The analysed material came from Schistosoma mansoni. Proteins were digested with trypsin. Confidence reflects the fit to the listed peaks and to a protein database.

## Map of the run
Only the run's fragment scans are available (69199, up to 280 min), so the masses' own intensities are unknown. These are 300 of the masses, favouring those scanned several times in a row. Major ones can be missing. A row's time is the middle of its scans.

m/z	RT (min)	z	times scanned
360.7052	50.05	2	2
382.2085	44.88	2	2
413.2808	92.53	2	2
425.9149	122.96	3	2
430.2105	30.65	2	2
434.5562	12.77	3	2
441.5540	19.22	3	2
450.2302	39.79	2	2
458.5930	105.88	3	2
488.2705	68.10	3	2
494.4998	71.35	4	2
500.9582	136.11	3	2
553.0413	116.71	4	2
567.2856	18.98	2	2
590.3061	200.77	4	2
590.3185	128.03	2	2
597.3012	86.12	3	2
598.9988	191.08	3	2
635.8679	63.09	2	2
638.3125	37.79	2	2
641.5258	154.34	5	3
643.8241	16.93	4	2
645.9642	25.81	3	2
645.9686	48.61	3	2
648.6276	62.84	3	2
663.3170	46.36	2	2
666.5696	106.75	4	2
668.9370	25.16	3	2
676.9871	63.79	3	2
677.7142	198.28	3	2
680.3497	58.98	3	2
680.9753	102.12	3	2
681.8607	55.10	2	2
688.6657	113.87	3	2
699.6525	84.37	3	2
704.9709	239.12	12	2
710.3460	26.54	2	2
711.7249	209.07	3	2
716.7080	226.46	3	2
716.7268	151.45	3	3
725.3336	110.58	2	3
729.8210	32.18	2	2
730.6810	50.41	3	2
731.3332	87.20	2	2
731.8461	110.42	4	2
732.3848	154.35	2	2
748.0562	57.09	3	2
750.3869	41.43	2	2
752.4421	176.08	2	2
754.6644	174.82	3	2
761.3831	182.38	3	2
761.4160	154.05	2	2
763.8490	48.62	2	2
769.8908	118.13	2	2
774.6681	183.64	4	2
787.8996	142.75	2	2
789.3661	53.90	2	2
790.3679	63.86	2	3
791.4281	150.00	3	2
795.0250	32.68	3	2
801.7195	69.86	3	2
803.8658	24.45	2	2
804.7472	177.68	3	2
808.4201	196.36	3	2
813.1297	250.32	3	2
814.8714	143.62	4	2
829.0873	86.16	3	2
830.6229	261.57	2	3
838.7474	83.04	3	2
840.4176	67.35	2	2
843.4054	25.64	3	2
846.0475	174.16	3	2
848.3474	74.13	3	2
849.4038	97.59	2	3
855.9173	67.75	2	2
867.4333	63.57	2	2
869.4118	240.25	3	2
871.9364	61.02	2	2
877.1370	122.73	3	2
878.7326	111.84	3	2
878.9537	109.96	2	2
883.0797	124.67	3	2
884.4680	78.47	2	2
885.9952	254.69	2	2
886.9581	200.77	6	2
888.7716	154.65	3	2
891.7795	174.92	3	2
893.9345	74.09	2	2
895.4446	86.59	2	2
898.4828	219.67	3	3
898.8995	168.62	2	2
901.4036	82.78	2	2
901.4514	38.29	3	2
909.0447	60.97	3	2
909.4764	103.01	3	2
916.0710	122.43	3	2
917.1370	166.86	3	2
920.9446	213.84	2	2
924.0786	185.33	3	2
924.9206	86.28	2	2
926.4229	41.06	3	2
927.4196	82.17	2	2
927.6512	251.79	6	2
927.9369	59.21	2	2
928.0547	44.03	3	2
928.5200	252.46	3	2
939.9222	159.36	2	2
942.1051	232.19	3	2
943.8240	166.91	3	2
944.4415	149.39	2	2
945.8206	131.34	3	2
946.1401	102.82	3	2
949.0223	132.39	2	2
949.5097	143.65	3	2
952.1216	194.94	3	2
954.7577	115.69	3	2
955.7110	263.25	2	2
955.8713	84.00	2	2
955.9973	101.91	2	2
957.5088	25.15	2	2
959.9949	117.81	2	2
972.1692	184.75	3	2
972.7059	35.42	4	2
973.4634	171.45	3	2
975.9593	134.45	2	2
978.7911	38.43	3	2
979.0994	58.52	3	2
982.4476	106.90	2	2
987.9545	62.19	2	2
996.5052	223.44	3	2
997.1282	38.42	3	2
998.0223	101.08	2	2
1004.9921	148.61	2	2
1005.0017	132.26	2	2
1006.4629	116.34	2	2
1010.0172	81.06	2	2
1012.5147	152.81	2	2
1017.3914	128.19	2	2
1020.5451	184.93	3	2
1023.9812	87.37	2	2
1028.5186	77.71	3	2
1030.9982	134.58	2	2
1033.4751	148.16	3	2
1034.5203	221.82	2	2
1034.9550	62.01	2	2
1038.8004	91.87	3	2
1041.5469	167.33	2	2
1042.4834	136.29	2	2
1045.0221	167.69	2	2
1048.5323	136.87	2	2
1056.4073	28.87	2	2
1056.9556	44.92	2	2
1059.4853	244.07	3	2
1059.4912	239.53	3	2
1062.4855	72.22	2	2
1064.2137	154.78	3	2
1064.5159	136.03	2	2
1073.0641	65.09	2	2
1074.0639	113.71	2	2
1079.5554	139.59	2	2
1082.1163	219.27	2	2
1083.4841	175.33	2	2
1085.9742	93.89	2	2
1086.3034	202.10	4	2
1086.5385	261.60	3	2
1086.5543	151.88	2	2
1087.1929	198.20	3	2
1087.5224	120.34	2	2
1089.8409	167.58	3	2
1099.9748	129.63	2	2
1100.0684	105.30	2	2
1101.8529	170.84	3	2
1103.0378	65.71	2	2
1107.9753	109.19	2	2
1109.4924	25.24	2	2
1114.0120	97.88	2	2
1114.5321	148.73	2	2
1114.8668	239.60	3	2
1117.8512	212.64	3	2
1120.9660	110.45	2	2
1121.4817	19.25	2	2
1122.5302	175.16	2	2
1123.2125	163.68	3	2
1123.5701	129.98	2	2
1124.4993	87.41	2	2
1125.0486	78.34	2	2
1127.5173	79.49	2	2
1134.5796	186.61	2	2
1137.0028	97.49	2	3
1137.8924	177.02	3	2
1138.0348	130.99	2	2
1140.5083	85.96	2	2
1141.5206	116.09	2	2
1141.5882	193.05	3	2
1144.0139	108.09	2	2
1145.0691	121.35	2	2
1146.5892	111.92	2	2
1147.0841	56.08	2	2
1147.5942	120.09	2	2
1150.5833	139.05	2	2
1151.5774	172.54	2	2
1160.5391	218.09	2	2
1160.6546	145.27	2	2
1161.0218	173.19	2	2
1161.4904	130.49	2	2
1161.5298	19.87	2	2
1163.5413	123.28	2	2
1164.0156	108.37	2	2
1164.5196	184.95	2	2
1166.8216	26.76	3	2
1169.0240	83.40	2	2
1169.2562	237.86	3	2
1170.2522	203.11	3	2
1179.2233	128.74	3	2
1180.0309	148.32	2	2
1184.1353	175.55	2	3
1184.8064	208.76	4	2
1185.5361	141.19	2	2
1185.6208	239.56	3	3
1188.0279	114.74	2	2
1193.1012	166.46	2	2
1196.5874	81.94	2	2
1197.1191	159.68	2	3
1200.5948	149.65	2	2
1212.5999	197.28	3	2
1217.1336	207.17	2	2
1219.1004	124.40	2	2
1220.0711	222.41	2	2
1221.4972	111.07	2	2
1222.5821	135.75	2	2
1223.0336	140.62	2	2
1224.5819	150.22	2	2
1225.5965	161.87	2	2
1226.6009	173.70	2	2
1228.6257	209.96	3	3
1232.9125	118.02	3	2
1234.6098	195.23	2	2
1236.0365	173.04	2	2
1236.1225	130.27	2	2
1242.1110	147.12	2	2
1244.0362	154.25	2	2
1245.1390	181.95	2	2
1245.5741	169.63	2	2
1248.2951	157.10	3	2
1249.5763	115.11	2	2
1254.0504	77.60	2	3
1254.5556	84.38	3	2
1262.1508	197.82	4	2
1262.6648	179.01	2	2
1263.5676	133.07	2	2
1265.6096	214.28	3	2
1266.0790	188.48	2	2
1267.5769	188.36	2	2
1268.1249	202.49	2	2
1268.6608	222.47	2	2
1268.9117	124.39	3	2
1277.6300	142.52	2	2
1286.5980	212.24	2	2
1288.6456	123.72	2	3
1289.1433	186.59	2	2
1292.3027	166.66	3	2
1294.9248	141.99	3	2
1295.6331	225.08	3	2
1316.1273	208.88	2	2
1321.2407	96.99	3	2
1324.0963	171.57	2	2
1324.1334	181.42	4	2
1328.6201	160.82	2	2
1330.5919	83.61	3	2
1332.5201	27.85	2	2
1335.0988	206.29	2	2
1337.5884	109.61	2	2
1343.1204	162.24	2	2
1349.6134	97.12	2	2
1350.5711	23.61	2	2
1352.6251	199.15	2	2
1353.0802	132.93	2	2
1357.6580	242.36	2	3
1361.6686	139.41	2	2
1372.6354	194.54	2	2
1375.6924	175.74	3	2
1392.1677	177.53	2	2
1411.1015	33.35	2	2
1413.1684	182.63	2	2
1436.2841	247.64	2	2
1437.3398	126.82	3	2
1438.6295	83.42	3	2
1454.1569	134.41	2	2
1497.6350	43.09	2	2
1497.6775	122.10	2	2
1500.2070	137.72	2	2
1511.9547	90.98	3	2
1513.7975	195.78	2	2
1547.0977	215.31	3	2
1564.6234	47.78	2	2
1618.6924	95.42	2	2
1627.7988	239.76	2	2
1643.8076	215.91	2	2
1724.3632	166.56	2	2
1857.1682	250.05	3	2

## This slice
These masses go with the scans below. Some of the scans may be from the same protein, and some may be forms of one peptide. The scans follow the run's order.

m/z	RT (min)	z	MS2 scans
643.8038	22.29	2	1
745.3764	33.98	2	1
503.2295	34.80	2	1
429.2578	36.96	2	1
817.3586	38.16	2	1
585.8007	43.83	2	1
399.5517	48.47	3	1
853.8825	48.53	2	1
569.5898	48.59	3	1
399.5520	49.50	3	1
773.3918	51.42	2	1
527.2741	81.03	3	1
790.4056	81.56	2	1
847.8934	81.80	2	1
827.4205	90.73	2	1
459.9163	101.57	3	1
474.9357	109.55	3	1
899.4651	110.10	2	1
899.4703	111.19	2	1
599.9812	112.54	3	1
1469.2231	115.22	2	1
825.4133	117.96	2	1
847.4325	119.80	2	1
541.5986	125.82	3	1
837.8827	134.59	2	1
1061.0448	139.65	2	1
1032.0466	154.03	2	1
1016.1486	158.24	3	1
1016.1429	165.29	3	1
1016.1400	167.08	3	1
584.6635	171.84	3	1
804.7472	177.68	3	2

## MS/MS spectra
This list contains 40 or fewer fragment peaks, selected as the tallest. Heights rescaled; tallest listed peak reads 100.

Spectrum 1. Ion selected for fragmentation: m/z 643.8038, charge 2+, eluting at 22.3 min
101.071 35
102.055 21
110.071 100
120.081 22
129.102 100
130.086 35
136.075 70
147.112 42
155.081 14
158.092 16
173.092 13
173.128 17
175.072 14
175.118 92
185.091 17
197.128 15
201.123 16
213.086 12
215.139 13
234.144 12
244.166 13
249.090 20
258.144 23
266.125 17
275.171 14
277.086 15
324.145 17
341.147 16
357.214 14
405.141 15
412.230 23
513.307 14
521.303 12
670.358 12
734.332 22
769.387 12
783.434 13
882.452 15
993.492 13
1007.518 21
Fragment ions: y1 at 147.112 | y2 at 275.171 | y3 at 412.230 | y6 at 769.387 | y7 at 882.452 | b2 at 277.086 | b3 at 405.141 | y1-18 at 129.102 | y1-17 at 130.086 | y2-17 at 258.144 | y8-17 at 993.492 | b2-64 at 213.086 | b3-64 at 341.147 | a2 at 249.090 | immonium Q at 101.071 | immonium E at 102.055 | immonium H at 110.071
Putative peptide: M[Oxidation]EQIDELHQK (confidence 0.99)

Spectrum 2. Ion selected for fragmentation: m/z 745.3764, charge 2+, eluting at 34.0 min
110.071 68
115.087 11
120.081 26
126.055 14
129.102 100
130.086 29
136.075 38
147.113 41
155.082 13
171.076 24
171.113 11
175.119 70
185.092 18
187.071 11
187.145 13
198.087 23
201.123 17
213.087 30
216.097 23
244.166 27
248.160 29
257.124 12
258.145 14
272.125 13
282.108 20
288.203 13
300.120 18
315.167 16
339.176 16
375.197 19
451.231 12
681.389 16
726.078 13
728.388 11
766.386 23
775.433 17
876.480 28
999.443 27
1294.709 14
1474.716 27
Fragment ions: y1 at 147.113 | y2 at 248.160 | y7 at 775.433 | y8 at 876.480 | b2 at 216.097 | y1-18 at 129.102 | y1-17 at 130.086 | b2-18 at 198.087
Putative peptide: QSPDSVTSQQAITK (confidence 0.90)

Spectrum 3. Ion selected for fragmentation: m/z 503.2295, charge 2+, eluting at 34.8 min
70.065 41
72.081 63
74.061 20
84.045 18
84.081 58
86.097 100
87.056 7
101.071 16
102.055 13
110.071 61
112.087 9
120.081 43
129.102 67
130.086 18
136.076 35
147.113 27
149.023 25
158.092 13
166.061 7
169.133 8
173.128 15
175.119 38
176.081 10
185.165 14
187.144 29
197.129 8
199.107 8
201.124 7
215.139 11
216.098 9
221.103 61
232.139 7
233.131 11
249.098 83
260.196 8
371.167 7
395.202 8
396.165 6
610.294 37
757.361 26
Fragment ions: y1 at 175.119 | y2 at 232.139 | y3 at 395.202 | y5 at 610.294 | y6 at 757.361 | b2 at 249.098 | b3 at 396.165 | y1-17 at 158.092 | a1 at 84.045 | a2 at 221.103 | int(SQ) at 216.098 | immonium Q at 101.071 | immonium H at 110.071 | immonium R-17 at 112.087 | immonium F at 120.081 | immonium Y at 136.076
Putative peptide: [Gln->pyro-Glu]-QHFSQYGR (confidence 0.99)

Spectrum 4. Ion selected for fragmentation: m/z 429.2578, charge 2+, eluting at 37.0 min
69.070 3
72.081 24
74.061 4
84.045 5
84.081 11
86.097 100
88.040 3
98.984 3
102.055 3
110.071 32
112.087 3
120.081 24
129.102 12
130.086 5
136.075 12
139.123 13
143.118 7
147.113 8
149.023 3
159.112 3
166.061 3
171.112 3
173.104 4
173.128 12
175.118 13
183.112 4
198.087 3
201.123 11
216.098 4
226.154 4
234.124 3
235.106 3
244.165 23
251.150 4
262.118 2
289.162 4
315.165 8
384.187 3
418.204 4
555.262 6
Fragment ions: y1 at 147.113 | y2 at 244.165 | b2 at 201.123 | y1-18 at 129.102 | y1-17 at 130.086 | y2-18 at 226.154 | b2-18 at 183.112 | a2 at 173.128 | int(AV-28) at 143.118 | int(AV) at 171.112 | int(GSA-18) at 198.087 | int(GSA) at 216.098 | int(VGSA) at 315.165 | immonium V at 72.081 | immonium K-17 at 84.081 | immonium L/I at 86.097
Putative peptide: ISVGSAVPK (confidence 0.90)

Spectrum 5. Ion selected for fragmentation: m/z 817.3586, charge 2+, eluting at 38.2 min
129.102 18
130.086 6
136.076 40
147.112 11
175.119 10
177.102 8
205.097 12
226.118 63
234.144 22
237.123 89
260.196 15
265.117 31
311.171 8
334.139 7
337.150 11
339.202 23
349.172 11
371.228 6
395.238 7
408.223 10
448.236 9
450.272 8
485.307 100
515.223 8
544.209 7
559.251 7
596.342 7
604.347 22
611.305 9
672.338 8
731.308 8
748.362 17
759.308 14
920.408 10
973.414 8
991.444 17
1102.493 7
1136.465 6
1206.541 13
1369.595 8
Fragment ions: y1 at 147.112 | y2 at 234.144 | y3 at 349.172 | y4 at 448.236 | y5 at 611.305 | y6 at 748.362 | y8 at 920.408 | y9 at 991.444 | y11 at 1206.541 | y12 at 1369.595 | b2 at 265.117 | y1-18 at 129.102 | y1-17 at 130.086 | y10-17 at 1102.493 | a2 at 237.123 | int(DHYV) at 515.223 | immonium Y at 136.076
Putative peptide: TYYSQAGDHYVDSK (confidence 0.99)

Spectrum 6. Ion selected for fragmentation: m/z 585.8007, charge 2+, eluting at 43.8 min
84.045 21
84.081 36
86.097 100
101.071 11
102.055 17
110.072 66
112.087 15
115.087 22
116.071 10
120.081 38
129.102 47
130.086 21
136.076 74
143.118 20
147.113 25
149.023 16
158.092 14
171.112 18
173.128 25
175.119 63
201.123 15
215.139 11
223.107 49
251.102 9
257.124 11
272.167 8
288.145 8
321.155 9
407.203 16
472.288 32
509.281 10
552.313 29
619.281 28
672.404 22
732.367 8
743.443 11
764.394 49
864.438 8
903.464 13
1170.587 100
Fragment ions: y1 at 175.119 | y4 at 552.313 | y6 at 764.394 | b2 at 251.102 | b3 at 407.203 | b5 at 619.281 | b6 at 732.367 | y1-17 at 158.092 | y2-17 at 321.155 | y7-17 at 903.464 | a2 at 223.107 | p at 1170.587 | int(LT) at 215.139 | immonium L/I at 86.097 | immonium R-17 at 112.087 | immonium Y at 136.076
Putative peptide: SYRPDLTYR (confidence 0.99)

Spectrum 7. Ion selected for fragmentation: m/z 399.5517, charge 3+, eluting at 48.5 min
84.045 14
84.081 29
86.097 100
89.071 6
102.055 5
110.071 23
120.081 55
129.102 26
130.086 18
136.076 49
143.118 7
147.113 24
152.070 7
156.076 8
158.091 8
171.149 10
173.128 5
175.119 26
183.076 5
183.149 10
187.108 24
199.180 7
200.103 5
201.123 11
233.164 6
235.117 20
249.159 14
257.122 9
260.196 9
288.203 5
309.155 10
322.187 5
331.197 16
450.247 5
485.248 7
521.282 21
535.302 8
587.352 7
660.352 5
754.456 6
Fragment ions: y1 at 147.113 | y2 at 260.196 | y6 at 754.456 | b2 at 200.103 | y1-18 at 129.102 | y1-17 at 130.086 | b2-17 at 183.076 | immonium Q-17 at 84.045 | immonium K-17 at 84.081 | immonium L/I at 86.097 | immonium H at 110.071 | immonium F at 120.081
Putative peptide: AQQDPHFLLK (confidence 0.90)

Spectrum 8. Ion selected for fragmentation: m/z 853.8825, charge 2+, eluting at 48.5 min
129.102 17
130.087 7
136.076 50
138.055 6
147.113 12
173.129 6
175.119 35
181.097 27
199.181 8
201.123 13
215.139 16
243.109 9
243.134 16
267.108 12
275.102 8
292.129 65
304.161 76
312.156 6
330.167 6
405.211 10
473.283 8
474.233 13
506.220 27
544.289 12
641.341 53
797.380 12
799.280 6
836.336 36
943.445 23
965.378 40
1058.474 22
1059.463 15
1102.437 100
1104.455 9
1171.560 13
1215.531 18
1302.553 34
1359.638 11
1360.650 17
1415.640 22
Fragment ions: y1 at 175.119 | y2 at 304.161 | y4 at 506.220 | y7 at 836.336 | y8 at 965.378 | y9 at 1102.437 | y10 at 1215.531 | y11 at 1302.553 | y12 at 1415.640 | b2 at 292.129 | b3 at 405.211 | b2-17 at 275.102 | b4-18 at 474.233 | int(LS-28) at 173.129 | int(LS) at 201.123 | int(HE) at 267.108 | immonium Y at 136.076
Putative peptide: YQLSIHETNDSDER (confidence 0.99)

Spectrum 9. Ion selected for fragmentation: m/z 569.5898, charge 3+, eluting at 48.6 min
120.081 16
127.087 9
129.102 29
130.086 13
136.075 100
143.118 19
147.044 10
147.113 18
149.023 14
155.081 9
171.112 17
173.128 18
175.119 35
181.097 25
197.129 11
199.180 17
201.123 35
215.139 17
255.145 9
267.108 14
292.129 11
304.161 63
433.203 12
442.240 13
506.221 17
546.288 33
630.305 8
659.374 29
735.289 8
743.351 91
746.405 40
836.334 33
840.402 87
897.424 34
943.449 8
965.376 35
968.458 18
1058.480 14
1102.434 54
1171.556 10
The same neutral mass as scan 8, in a different charge state and at about the same time. Shared peaks include that scan's b2, y1, y2, y4, y7, y8 and y9.
Fragment ions: y1 at 175.119 | y2 at 304.161 | y4 at 506.221 | y6 at 735.289 | y7 at 836.334 | y8 at 965.376 | y9 at 1102.434 | b2 at 292.129 | immonium Y at 136.075
Putative peptide: YQLSIHETNDSDER (confidence 0.99)

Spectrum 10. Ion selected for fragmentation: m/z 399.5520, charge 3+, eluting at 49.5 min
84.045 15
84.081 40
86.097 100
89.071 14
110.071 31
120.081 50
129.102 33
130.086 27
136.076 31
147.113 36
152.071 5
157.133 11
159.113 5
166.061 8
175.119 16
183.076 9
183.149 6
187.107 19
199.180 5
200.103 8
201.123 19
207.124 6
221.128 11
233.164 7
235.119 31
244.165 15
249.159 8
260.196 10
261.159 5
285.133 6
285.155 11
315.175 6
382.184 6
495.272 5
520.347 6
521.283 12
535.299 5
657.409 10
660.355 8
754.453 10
The same precursor as scan 7. Recurring here: scan 7's b2, y1, y2 and y6.
Fragment ions: y1 at 147.113 | y2 at 260.196 | y4 at 520.347 | y5 at 657.409 | y6 at 754.453 | b2 at 200.103 | y1-18 at 129.102 | y1-17 at 130.086 | b2-17 at 183.076 | int(PH-28) at 207.124 | int(FL-28) at 233.164 | int(PH) at 235.119 | int(FL) at 261.159 | int(HF) at 285.133 | int(PHF) at 382.184 | int(PHFL) at 495.272 | immonium Q-17 at 84.045 | immonium K-17 at 84.081 | immonium L/I at 86.097 | immonium H at 110.071 | immonium F at 120.081
Putative peptide: AQQDPHFLLK (confidence 0.99)

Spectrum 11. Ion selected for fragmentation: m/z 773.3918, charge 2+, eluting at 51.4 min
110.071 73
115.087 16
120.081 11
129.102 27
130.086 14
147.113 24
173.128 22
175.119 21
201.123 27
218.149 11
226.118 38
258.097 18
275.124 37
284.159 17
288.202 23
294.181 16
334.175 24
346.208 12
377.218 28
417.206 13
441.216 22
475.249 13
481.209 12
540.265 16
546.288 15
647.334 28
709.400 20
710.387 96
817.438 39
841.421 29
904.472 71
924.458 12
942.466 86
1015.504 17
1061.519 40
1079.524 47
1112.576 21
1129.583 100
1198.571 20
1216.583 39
Fragment ions: y1 at 147.113 | y2 at 218.149 | y3 at 346.208 | y4 at 475.249 | y5 at 546.288 | y6 at 647.334 | y8 at 817.438 | y9 at 904.472 | y11 at 1129.583 | b2 at 201.123 | y1-18 at 129.102 | y1-17 at 130.086 | y10-17 at 1015.504 | b3-18 at 284.159 | a2 at 173.128
Putative peptide: LSTDPQSGLTAEQAK (confidence 0.99)

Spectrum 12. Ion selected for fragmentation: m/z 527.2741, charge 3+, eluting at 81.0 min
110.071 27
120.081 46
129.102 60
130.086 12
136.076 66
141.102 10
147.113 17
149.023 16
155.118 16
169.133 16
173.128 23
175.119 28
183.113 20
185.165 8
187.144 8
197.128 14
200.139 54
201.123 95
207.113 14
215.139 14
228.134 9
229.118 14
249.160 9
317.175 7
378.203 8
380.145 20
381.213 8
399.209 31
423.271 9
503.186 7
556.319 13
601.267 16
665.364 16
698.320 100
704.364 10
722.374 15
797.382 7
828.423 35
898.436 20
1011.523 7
Fragment ions: y1 at 175.119 | y3 at 399.209 | y5 at 601.267 | y6 at 698.320 | y7 at 797.382 | y8 at 898.436 | y9 at 1011.523 | immonium H at 110.071
Putative peptide: N[Deamidated]GPVTVITVPSDHSR (confidence 0.85)

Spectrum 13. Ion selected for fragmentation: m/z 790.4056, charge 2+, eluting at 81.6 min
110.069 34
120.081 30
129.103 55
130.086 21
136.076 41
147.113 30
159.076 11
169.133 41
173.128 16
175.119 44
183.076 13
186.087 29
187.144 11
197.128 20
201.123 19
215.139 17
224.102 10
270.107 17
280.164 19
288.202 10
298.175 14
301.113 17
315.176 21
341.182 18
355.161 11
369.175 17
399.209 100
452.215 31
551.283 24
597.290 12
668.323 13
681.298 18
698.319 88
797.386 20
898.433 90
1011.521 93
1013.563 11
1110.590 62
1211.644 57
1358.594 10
Same neutral mass as scan 12, at another charge. Recurring here: that scan's y1, y3, y6, y7, y8 and y9.
Fragment ions: y1 at 175.119 | y3 at 399.209 | y6 at 698.319 | y7 at 797.386 | y8 at 898.433 | y9 at 1011.521 | y10 at 1110.590 | y11 at 1211.644 | b3 at 270.107 | b4 at 369.175 | y6-17 at 681.298 | b5-18 at 452.215 | b6-18 at 551.283 | a4 at 341.182 | int(PV-28) at 169.133 | int(VT-28) at 173.128 | int(IT-28) at 187.144 | int(PV) at 197.128 | int(VT) at 201.123 | int(IT) at 215.139 | int(PVT-18) at 280.164 | int(PVT) at 298.175 | immonium H at 110.069
Putative peptide: N[Deamidated]GPVTVITVPSDHSR (confidence 0.98)

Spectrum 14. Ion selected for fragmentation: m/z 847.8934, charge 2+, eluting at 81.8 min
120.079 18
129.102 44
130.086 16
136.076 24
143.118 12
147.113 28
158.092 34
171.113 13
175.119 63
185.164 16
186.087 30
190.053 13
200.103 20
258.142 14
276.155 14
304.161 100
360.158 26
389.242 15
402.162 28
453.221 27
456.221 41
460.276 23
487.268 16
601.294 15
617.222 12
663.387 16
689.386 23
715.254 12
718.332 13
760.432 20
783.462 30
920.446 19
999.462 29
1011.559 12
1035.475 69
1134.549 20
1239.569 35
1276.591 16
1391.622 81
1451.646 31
Fragment ions: y1 at 175.119 | y2 at 304.161 | y6 at 718.332 | y10 at 1239.569 | y12 at 1451.646 | b4 at 456.221 | b11 at 1276.591 | b12 at 1391.622 | y1-17 at 158.092 | y3-17 at 402.162 | int(LG-28) at 143.118 | int(LG) at 171.113 | immonium F at 120.079
Putative peptide: SRPDC[Carbamidomethyl]FTLGIEDER (confidence 0.90)

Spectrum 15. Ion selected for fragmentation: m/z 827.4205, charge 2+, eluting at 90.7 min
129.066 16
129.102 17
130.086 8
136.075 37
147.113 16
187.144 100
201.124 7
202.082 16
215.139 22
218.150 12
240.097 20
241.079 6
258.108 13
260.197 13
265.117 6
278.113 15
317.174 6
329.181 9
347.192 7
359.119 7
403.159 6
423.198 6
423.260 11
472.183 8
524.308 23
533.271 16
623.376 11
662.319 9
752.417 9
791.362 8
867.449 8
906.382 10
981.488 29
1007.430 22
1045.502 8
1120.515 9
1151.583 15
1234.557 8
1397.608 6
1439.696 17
Fragment ions: y1 at 147.113 | y2 at 260.197 | y3 at 423.260 | y4 at 524.308 | y5 at 623.376 | y6 at 752.417 | y7 at 867.449 | y8 at 981.488 | y10 at 1151.583 | y13 at 1439.696 | b2 at 215.139 | y1-18 at 129.102 | y1-17 at 130.086 | a2 at 187.144 | int(IS) at 201.124 | int(SN) at 202.082 | int(TY) at 265.117 | int(NDE) at 359.119 | immonium Y at 136.075
Putative peptide: TISNSGINDEVTYLK (confidence 0.99)
Likely co-fragmented peptide: EQYNLTDEEWEAK, 2+, precursor 827.87. Ions: y2 at 218.150 | b2 at 258.108 | y3 at 347.192 | y4 at 533.271 | y7 at 906.382 | y8 at 1007.430 | y9 at 1120.515 | y10 at 1234.557

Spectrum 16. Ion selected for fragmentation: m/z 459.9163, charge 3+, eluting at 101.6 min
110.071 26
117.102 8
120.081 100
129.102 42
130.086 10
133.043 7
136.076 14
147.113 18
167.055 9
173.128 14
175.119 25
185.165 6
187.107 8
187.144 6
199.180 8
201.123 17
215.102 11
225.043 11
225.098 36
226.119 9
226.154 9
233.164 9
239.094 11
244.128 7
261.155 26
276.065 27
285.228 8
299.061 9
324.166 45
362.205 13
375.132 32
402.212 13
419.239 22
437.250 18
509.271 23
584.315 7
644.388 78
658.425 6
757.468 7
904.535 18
Fragment ions: y1 at 175.119 | y3 at 419.239 | y5 at 644.388 | y6 at 757.468 | y7 at 904.535 | b3 at 375.132 | y3-17 at 402.212 | immonium F at 120.081 | immonium C(cam) at 133.043
Putative peptide: VC[Carbamidomethyl]DVFIPKPFR (confidence 0.99)

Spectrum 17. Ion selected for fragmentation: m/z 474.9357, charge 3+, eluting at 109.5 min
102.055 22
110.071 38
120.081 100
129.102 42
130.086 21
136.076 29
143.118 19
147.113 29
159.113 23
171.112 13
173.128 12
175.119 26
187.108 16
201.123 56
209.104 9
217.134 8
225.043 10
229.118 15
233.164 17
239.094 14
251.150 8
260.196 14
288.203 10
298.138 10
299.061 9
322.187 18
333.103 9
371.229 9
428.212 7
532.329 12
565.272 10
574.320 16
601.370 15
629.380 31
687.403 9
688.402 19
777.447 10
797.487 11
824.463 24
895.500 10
Fragment ions: y1 at 147.113 | y2 at 260.196 | y5 at 574.320 | y6 at 687.403 | y7 at 824.463 | y8 at 895.500 | b2 at 229.118 | y1-18 at 129.102 | y1-17 at 130.086 | y3-18 at 371.229 | b3-18 at 298.138 | a2 at 201.123 | int(LAH) at 322.187 | int(IANE) at 428.212 | immonium E at 102.055 | immonium H at 110.071
Putative peptide: VESVLAHIANEIK (confidence 0.99)

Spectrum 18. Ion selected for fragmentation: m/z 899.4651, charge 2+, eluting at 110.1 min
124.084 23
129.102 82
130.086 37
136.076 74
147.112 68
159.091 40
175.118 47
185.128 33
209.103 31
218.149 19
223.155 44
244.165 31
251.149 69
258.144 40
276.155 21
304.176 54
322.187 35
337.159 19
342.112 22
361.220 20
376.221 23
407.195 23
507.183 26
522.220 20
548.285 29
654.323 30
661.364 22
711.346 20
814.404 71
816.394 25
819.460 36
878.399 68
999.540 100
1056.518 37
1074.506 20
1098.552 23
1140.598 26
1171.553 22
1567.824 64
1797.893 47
Fragment ions: y1 at 147.112 | y2 at 218.149 | y4 at 376.221 | y10 at 1098.552 | b2 at 251.149 | b3 at 322.187 | b9 at 999.540 | y1-18 at 129.102 | y1-17 at 130.086 | b3-18 at 304.176 | a2 at 223.155 | int(AHQ) at 337.159
Putative peptide: HLAHQLGLEFFEASAK (confidence 0.90)

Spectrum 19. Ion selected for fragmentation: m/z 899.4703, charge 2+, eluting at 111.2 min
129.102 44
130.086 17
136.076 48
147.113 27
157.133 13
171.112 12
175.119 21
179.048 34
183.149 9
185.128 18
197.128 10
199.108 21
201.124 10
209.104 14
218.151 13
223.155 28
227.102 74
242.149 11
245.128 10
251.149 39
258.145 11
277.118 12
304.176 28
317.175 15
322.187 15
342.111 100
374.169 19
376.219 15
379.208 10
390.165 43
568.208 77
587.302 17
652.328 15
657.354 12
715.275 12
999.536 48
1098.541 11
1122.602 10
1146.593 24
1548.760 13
The same precursor as scan 18. Recurring here: scan 18's b2, b3, b9, y1, y2, y4 and y10.
Fragment ions: y1 at 147.113 | y2 at 218.151 | y4 at 376.219 | y6 at 652.328 | y10 at 1098.541 | b2 at 251.149 | b3 at 322.187 | b5 at 587.302 | b9 at 999.536 | b10 at 1146.593 | y1-18 at 129.102 | y1-17 at 130.086 | y2-17 at 201.124 | b3-18 at 304.176 | a2 at 223.155 | int(HQL) at 379.208
Putative peptide: HLAHQLGLEFFEASAK (confidence 0.99)

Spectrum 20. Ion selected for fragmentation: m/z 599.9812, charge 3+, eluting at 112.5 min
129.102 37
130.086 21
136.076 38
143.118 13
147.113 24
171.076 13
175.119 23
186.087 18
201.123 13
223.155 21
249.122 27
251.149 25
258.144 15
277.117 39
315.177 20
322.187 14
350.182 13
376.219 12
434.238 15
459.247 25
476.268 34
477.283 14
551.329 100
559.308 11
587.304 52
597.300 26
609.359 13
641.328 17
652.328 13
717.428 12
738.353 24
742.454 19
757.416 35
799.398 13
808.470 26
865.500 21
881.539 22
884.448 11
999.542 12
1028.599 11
Same neutral mass as scan 19, at another charge. Recurring here: scan 19's b2, b3, b5, b9, y1, y4 and y6.
Fragment ions: y1 at 147.113 | y4 at 376.219 | y6 at 652.328 | y7 at 799.398 | b2 at 251.149 | b3 at 322.187 | b4 at 459.247 | b5 at 587.304 | b7 at 757.416 | b9 at 999.542 | y1-18 at 129.102 | y1-17 at 130.086 | y2-17 at 201.123 | a2 at 223.155 | a5 at 559.308
Putative peptide: HLAHQLGLEFFEASAK (confidence 0.99)

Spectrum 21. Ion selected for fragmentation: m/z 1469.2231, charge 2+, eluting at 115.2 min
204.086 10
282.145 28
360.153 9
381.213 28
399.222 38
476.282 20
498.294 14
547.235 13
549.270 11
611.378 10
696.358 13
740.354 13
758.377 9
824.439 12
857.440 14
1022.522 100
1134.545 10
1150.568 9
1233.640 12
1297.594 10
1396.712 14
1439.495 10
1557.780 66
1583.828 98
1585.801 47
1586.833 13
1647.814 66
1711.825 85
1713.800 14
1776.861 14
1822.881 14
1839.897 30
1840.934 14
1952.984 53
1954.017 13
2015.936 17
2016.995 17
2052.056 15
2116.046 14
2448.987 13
Fragment ions: y4 at 476.282 | y6 at 696.358 | y7 at 824.439 | y9 at 1022.522 | y10 at 1150.568 | y12 at 1396.712 | y15 at 1711.825 | y16 at 1839.897 | b4 at 360.153 | b8 at 758.377 | b9 at 857.440 | y15-64 at 1647.814 | y16-17 at 1822.881 | b8-18 at 740.354 | int(PTTVV) at 498.294 | int(PTTVVL) at 611.378
Putative peptide: SSGQPTTVVLQQPM[Oxidation]AVM[Oxidation]QPTQGYSLTR (confidence 0.90)

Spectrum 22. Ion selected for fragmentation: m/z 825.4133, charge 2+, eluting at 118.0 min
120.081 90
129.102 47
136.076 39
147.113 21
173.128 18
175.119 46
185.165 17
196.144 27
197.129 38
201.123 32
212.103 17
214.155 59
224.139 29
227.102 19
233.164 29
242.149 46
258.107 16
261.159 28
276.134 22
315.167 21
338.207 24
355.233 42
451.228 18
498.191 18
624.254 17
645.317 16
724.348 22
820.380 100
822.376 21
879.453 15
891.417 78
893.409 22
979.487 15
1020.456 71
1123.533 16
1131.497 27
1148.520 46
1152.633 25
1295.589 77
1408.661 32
Fragment ions: y1 at 175.119 | y5 at 624.254 | y7 at 820.380 | y8 at 891.417 | y9 at 1020.456 | y10 at 1148.520 | y11 at 1295.589 | y12 at 1408.661 | b2 at 242.149 | b3 at 355.233 | y10-17 at 1131.497 | b2-18 at 224.139 | b3-17 at 338.207 | a2 at 214.155 | int(PV) at 197.129 | int(LF-28) at 233.164 | int(QE) at 258.107 | int(LF) at 261.159 | int(FQ) at 276.134 | immonium F at 120.081
Putative peptide: QLLFQEAPVC[Carbamidomethyl]TMGR (confidence 0.99)

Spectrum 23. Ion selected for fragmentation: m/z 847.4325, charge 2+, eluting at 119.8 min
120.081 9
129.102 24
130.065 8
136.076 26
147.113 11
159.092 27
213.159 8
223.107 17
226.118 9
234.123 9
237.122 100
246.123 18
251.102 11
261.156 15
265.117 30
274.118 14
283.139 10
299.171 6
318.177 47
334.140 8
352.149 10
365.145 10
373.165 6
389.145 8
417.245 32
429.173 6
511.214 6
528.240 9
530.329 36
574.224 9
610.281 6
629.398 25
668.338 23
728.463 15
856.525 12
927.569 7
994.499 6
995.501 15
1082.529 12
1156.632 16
Fragment ions: y1 at 147.113 | y2 at 261.156 | y3 at 318.177 | y4 at 417.245 | y5 at 530.329 | y6 at 629.398 | y7 at 728.463 | y8 at 856.525 | y9 at 927.569 | y11 at 1156.632 | b2 at 265.117 | b3 at 352.149 | y1-18 at 129.102 | b3-18 at 334.140 | a2 at 237.122 | int(VL) at 213.159 | int(YS-28) at 223.107 | int(SW-28) at 246.123 | int(YS) at 251.102 | int(SW) at 274.118 | int(AQV) at 299.171 | int(SWD) at 389.145 | int(DNAQ) at 429.173 | immonium Y at 136.076 | immonium W at 159.092
Putative peptide: TYSWDNAQVVLVGNK (confidence 0.99)

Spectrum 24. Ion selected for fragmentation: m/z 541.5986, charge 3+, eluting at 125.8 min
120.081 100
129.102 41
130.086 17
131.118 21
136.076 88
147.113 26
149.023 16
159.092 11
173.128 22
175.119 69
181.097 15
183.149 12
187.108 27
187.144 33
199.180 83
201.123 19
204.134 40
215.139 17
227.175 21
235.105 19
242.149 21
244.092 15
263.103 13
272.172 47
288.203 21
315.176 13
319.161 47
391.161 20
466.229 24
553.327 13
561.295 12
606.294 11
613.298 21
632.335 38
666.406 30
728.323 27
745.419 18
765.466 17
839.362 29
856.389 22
Fragment ions: y1 at 175.119 | y4 at 553.327 | y5 at 666.406 | y6 at 765.466 | immonium F at 120.081 | immonium Y at 136.076
Putative peptide: YC[Carbamidomethyl]FC[Carbamidomethyl]NIVLQLHR (confidence 0.70)

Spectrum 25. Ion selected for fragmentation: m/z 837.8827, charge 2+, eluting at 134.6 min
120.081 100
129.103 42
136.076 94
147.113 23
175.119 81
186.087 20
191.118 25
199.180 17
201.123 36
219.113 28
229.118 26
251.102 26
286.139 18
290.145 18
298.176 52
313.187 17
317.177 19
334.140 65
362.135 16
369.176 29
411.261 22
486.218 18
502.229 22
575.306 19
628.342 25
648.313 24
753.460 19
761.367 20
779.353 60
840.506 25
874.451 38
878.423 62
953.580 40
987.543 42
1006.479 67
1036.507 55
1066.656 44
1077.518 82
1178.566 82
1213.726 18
Fragment ions: y1 at 175.119 | y5 at 648.313 | y6 at 779.353 | y7 at 878.423 | y8 at 1006.479 | y9 at 1077.518 | y10 at 1178.566 | b2 at 219.113 | b3 at 334.140 | a2 at 191.118 | immonium F at 120.081 | immonium Y at 136.076
Putative peptide: FADYTAQVMC[Carbamidomethyl]LAER (confidence 0.99)
Likely co-fragmented peptide: YNQGFILSPVVVSPR, 2+, precursor 838.46. Ions: y7 at 753.460 | y9 at 953.580 | y10 at 1066.656 | y11 at 1213.726

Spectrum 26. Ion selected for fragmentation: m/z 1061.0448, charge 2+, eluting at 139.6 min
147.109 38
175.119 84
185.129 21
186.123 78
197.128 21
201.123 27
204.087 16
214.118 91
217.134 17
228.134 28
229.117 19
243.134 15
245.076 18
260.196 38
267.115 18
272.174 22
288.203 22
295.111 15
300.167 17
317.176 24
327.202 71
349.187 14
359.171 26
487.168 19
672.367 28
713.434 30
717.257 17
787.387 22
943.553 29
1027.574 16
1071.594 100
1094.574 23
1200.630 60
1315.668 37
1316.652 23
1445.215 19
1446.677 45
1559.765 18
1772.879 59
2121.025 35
Fragment ions: y1 at 175.119 | y2 at 288.203 | y6 at 713.434 | y9 at 1071.594 | y10 at 1200.630 | y11 at 1315.668 | y15 at 1772.879 | b2 at 186.123 | b3 at 349.187 | int(PFN) at 359.171
Putative peptide: KGYPFNVDEPNFPLTNLR (confidence 0.90)

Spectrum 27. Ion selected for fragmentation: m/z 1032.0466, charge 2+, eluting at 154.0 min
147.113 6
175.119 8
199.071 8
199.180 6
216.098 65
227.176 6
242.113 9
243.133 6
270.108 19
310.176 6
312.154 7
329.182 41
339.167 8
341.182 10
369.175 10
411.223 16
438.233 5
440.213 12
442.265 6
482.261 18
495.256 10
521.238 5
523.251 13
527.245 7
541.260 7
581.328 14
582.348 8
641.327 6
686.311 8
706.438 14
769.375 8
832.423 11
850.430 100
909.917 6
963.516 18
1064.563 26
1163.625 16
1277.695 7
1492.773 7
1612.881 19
Fragment ions: y1 at 147.113 | y2 at 310.176 | y3 at 411.223 | y4 at 482.261 | y5 at 581.328 | y8 at 850.430 | y9 at 963.516 | y10 at 1064.563 | y11 at 1163.625 | b2 at 216.098 | b3 at 329.182 | b4 at 442.265 | y8-18 at 832.423 | b2-17 at 199.071 | b3-17 at 312.154 | b7-18 at 769.375 | int(LI-28) at 199.180 | int(LI) at 227.176 | int(IE) at 243.133 | int(PGD) at 270.108 | int(PGDV) at 369.175 | int(PGDVA) at 440.213 | int(PGDVAT) at 541.260
Putative peptide: SQLIESELVTLPGDVATYK (confidence 0.99)

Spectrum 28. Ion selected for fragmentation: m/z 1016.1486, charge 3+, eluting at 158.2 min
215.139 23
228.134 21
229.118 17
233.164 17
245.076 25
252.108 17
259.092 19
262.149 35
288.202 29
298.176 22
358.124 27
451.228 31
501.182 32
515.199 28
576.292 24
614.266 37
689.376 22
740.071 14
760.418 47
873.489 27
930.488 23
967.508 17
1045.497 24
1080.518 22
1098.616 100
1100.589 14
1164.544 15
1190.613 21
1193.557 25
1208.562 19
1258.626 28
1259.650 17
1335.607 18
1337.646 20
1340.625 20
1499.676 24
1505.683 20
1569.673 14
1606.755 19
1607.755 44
Fragment ions: y2 at 288.202 | y4 at 576.292 | y5 at 689.376 | y6 at 760.418 | y7 at 873.489 | y9 at 1098.616 | y10 at 1258.626 | y12 at 1505.683 | y13 at 1606.755 | b2 at 252.108 | b11 at 1193.557 | b12 at 1340.625 | y13 isotope at 1607.755
Putative peptide: HNINGSILDDNFVTSC[Carbamidomethyl]C[Carbamidomethyl]PQLALC[Carbamidomethyl]QLR via the M+1 peak (confidence 0.90)

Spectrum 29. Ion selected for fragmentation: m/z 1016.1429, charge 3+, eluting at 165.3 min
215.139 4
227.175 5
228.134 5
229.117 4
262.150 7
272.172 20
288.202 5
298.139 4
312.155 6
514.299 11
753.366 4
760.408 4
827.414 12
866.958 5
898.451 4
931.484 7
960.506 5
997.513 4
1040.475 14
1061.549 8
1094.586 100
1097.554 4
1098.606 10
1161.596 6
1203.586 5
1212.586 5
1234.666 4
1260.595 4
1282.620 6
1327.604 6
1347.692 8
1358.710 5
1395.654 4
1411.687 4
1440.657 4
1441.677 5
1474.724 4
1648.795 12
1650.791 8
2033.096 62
Fragment ions: y2 at 288.202 | y6 at 760.408 | y9 at 1098.606 | y12^2+ at 753.366 | b13 at 1440.657 | y20-17^2+ at 1203.586
Putative peptide: HNIN[Deamidated]GSILDDNFVTSC[Carbamidomethyl]C[Carbamidomethyl]PQLALC[Carbamidomethyl]QLR (confidence 0.20); or HNINGSILDDN[Deamidated]FVTSC[Carbamidomethyl]C[Carbamidomethyl]PQLALC[Carbamidomethyl]QLR (confidence 0.05)
The peaks do not settle the modification site.

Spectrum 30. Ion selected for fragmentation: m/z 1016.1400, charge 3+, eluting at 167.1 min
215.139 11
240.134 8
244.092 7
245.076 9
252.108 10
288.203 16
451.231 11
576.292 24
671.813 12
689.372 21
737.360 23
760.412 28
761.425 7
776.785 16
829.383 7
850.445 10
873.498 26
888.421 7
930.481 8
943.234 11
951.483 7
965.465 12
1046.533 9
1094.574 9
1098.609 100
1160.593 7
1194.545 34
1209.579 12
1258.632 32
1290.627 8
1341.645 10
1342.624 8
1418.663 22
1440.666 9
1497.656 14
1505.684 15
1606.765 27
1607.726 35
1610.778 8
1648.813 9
Fragment ions: y2 at 288.203 | y4 at 576.292 | y5 at 689.372 | y6 at 760.412 | y7 at 873.498 | y9 at 1098.609 | y10 at 1258.632 | y11 at 1418.663 | y12 at 1505.684 | y13 at 1606.765 | y23^2+ at 1341.645 | b2 at 252.108 | b7 at 737.360 | b8 at 850.445 | b9 at 965.465 | b11 at 1194.545 | b13 at 1440.666
Putative peptide: HNIN[Deamidated]GSILDDNFVTSC[Carbamidomethyl]C[Carbamidomethyl]PQLALC[Carbamidomethyl]QLR (confidence 0.90)

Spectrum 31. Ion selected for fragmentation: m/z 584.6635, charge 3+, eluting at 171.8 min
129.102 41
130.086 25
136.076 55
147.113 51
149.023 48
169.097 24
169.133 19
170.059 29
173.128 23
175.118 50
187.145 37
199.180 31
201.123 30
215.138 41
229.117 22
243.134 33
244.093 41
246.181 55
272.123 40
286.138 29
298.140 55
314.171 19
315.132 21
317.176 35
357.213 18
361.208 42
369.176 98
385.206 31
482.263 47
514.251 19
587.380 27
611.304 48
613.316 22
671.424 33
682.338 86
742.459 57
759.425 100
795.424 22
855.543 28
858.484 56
Fragment ions: y1 at 147.113 | y2 at 246.181 | y3 at 361.208 | y5 at 587.380 | y7 at 759.425 | y8 at 858.484 | b2 at 243.134 | b3 at 314.171 | b5 at 482.263 | b6 at 611.304 | b7 at 682.338 | b8 at 795.424 | y1-18 at 129.102 | y1-17 at 130.086 | a2 at 215.138 | int(AP) at 169.097 | int(DL-28) at 201.123 | int(DL) at 229.117 | int(AEA) at 272.123 | int(GDL) at 286.138 | int(EAP) at 298.140 | int(EAPA) at 369.176 | int(AEAL) at 385.206
Putative peptide: IEAPAEALVVGDLIDVK (confidence 0.99)

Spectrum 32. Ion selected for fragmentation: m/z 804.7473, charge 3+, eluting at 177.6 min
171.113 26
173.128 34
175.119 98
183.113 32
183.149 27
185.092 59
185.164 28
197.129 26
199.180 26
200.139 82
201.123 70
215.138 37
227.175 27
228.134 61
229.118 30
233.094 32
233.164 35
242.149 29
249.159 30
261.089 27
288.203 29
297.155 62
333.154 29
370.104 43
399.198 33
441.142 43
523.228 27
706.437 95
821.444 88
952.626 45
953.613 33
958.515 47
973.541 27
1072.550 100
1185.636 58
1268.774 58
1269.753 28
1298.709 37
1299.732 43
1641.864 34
Fragment ions: y1 at 175.119 | y7 at 821.444 | y8 at 958.515 | y9 at 1072.550 | y10 at 1185.636 | y11 at 1298.709 | y14 at 1641.864 | b2 at 261.089 | a2 at 233.094 | int(PAQ) at 297.155
Putative peptide: EMTPAQIDDILLNHSEIVFAR (confidence 0.90)

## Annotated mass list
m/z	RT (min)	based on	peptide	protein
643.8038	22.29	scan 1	M[Oxidation]EQIDELHQK	PCI domain-containing protein (A0A3Q0KVL4)
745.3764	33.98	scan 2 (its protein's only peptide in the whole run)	QSPDSVTSQQAITK	Putative guanine-nucleotide-exchange-factor (A0A5K4F5Z2) (rests on one peptide)
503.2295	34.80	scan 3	[Gln->pyro-Glu]-QHFSQYGR	Tar DNA-binding protein, putative (A0A3Q0KFT4)
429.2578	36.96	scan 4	ISVGSAVPK	Tar DNA-binding protein, putative (A0A3Q0KFT4)
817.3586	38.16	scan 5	TYYSQAGDHYVDSK	Expressed conserved protein (G4LX32)
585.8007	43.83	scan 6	SYRPDLTYR	Expressed conserved protein (G4LX32)
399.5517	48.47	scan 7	AQQDPHFLLK	Expressed conserved protein (G4LX32)
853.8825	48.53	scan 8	YQLSIHETNDSDER	Sodium/potassium-transporting ATPase subunit alpha (A0A3Q0KLP2)
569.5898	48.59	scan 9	YQLSIHETNDSDER	Sodium/potassium-transporting ATPase subunit alpha (A0A3Q0KLP2)
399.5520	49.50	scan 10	AQQDPHFLLK	Expressed conserved protein (G4LX32)
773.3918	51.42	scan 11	LSTDPQSGLTAEQAK	Sodium/potassium-transporting ATPase subunit alpha (A0A3Q0KLP2)
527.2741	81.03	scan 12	N[Deamidated]GPVTVITVPSDHSR	Expressed conserved protein (G4LX32)
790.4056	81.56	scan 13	N[Deamidated]GPVTVITVPSDHSR	Expressed conserved protein (G4LX32)
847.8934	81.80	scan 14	SRPDC[Carbamidomethyl]FTLGIEDER	Expressed conserved protein (G4LX32)
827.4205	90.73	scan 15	TISNSGINDEVTYLK	Expressed conserved protein (G4LX32)
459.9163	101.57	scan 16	VC[Carbamidomethyl]DVFIPKPFR	Tar DNA-binding protein, putative (A0A3Q0KFT4)
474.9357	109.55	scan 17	VESVLAHIANEIK	PCI domain-containing protein (A0A3Q0KVL4)
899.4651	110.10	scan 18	HLAHQLGLEFFEASAK	Ras-related protein Rab-3 (A0A5K4FFP1)
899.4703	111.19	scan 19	HLAHQLGLEFFEASAK	Ras-related protein Rab-3 (A0A5K4FFP1)
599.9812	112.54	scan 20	HLAHQLGLEFFEASAK	Ras-related protein Rab-3 (A0A5K4FFP1)
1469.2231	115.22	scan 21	SSGQPTTVVLQQPM[Oxidation]AVM[Oxidation]QPTQGYSLTR	Putative placenta-specificprotein 8 protein (C15 protein) (G4VQ69)
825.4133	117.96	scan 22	QLLFQEAPVC[Carbamidomethyl]TMGR	Expressed conserved protein (G4LX32)
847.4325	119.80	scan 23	TYSWDNAQVVLVGNK	Ras-related protein Rab-3 (A0A5K4FFP1)
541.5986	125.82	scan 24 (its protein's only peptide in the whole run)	YC[Carbamidomethyl]FC[Carbamidomethyl]NIVLQLHR (uncertain)	Protein SCAI (A0A3Q0KKZ4), if the peptide is right (rests on one peptide)
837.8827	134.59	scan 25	FADYTAQVMC[Carbamidomethyl]LAER	Tar DNA-binding protein, putative (A0A3Q0KFT4)
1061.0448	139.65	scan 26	KGYPFNVDEPNFPLTNLR	Sodium/potassium-transporting ATPase subunit alpha (A0A3Q0KLP2)
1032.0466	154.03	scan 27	SQLIESELVTLPGDVATYK	Putative prefoldin subunit (G4VL14)
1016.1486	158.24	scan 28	HNINGSILDDNFVTSC[Carbamidomethyl]C[Carbamidomethyl]PQLALC[Carbamidomethyl]QLR via the M+1 peak	Putative placenta-specificprotein 8 protein (C15 protein) (G4VQ69)
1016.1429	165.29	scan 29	HNIN[Deamidated]GSILDDNFVTSC[Carbamidomethyl]C[Carbamidomethyl]PQLALC[Carbamidomethyl]QLR (only a guess)	Putative placenta-specificprotein 8 protein (C15 protein) (G4VQ69), if the peptide is right
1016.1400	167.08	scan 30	HNIN[Deamidated]GSILDDNFVTSC[Carbamidomethyl]C[Carbamidomethyl]PQLALC[Carbamidomethyl]QLR	Putative placenta-specificprotein 8 protein (C15 protein) (G4VQ69)
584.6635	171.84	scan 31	IEAPAEALVVGDLIDVK	Sodium/potassium-transporting ATPase subunit alpha (A0A3Q0KLP2)
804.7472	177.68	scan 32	EMTPAQIDDILLNHSEIVFAR	Sodium/potassium-transporting ATPase subunit alpha (A0A3Q0KLP2)

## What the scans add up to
- Scans 1 and 17: 2 peptides of PCI domain-containing protein (A0A3Q0KVL4). These scans cover residues 158-167 and 175-187 of its 281 residues.
- Scans 3, 4, 16 and 25: 4 peptides of Tar DNA-binding protein, putative (A0A3Q0KFT4). These scans cover residues 156-169, 213-231 and 259-267 of its 446 residues.
- Scans 5, 6, 7, 10, 12, 13, 14, 15 and 22: 7 peptides of Expressed conserved protein (G4LX32). These scans cover residues 11-24, 27-40, 90-98, 108-121, 148-157, 179-193 and 255-269 of its 317 residues.
- Scans 8, 9, 11, 26, 31 and 32: 5 peptides of Sodium/potassium-transporting ATPase subunit alpha (A0A3Q0KLP2). These scans cover residues 51-65, 174-190, 484-497, 562-579 and 667-687 of its 1019 residues.
- Scans 18, 19, 20 and 23: 2 peptides of Ras-related protein Rab-3 (A0A5K4FFP1). These scans cover residues 115-129 and 145-160 of its 217 residues.
- Scans 21, 28 and 30: 2 peptides of Putative placenta-specificprotein 8 protein (C15 protein) (G4VQ69). These scans cover residues 6-32 and 90-115 of its 123 residues. Scan 29 may belong here too.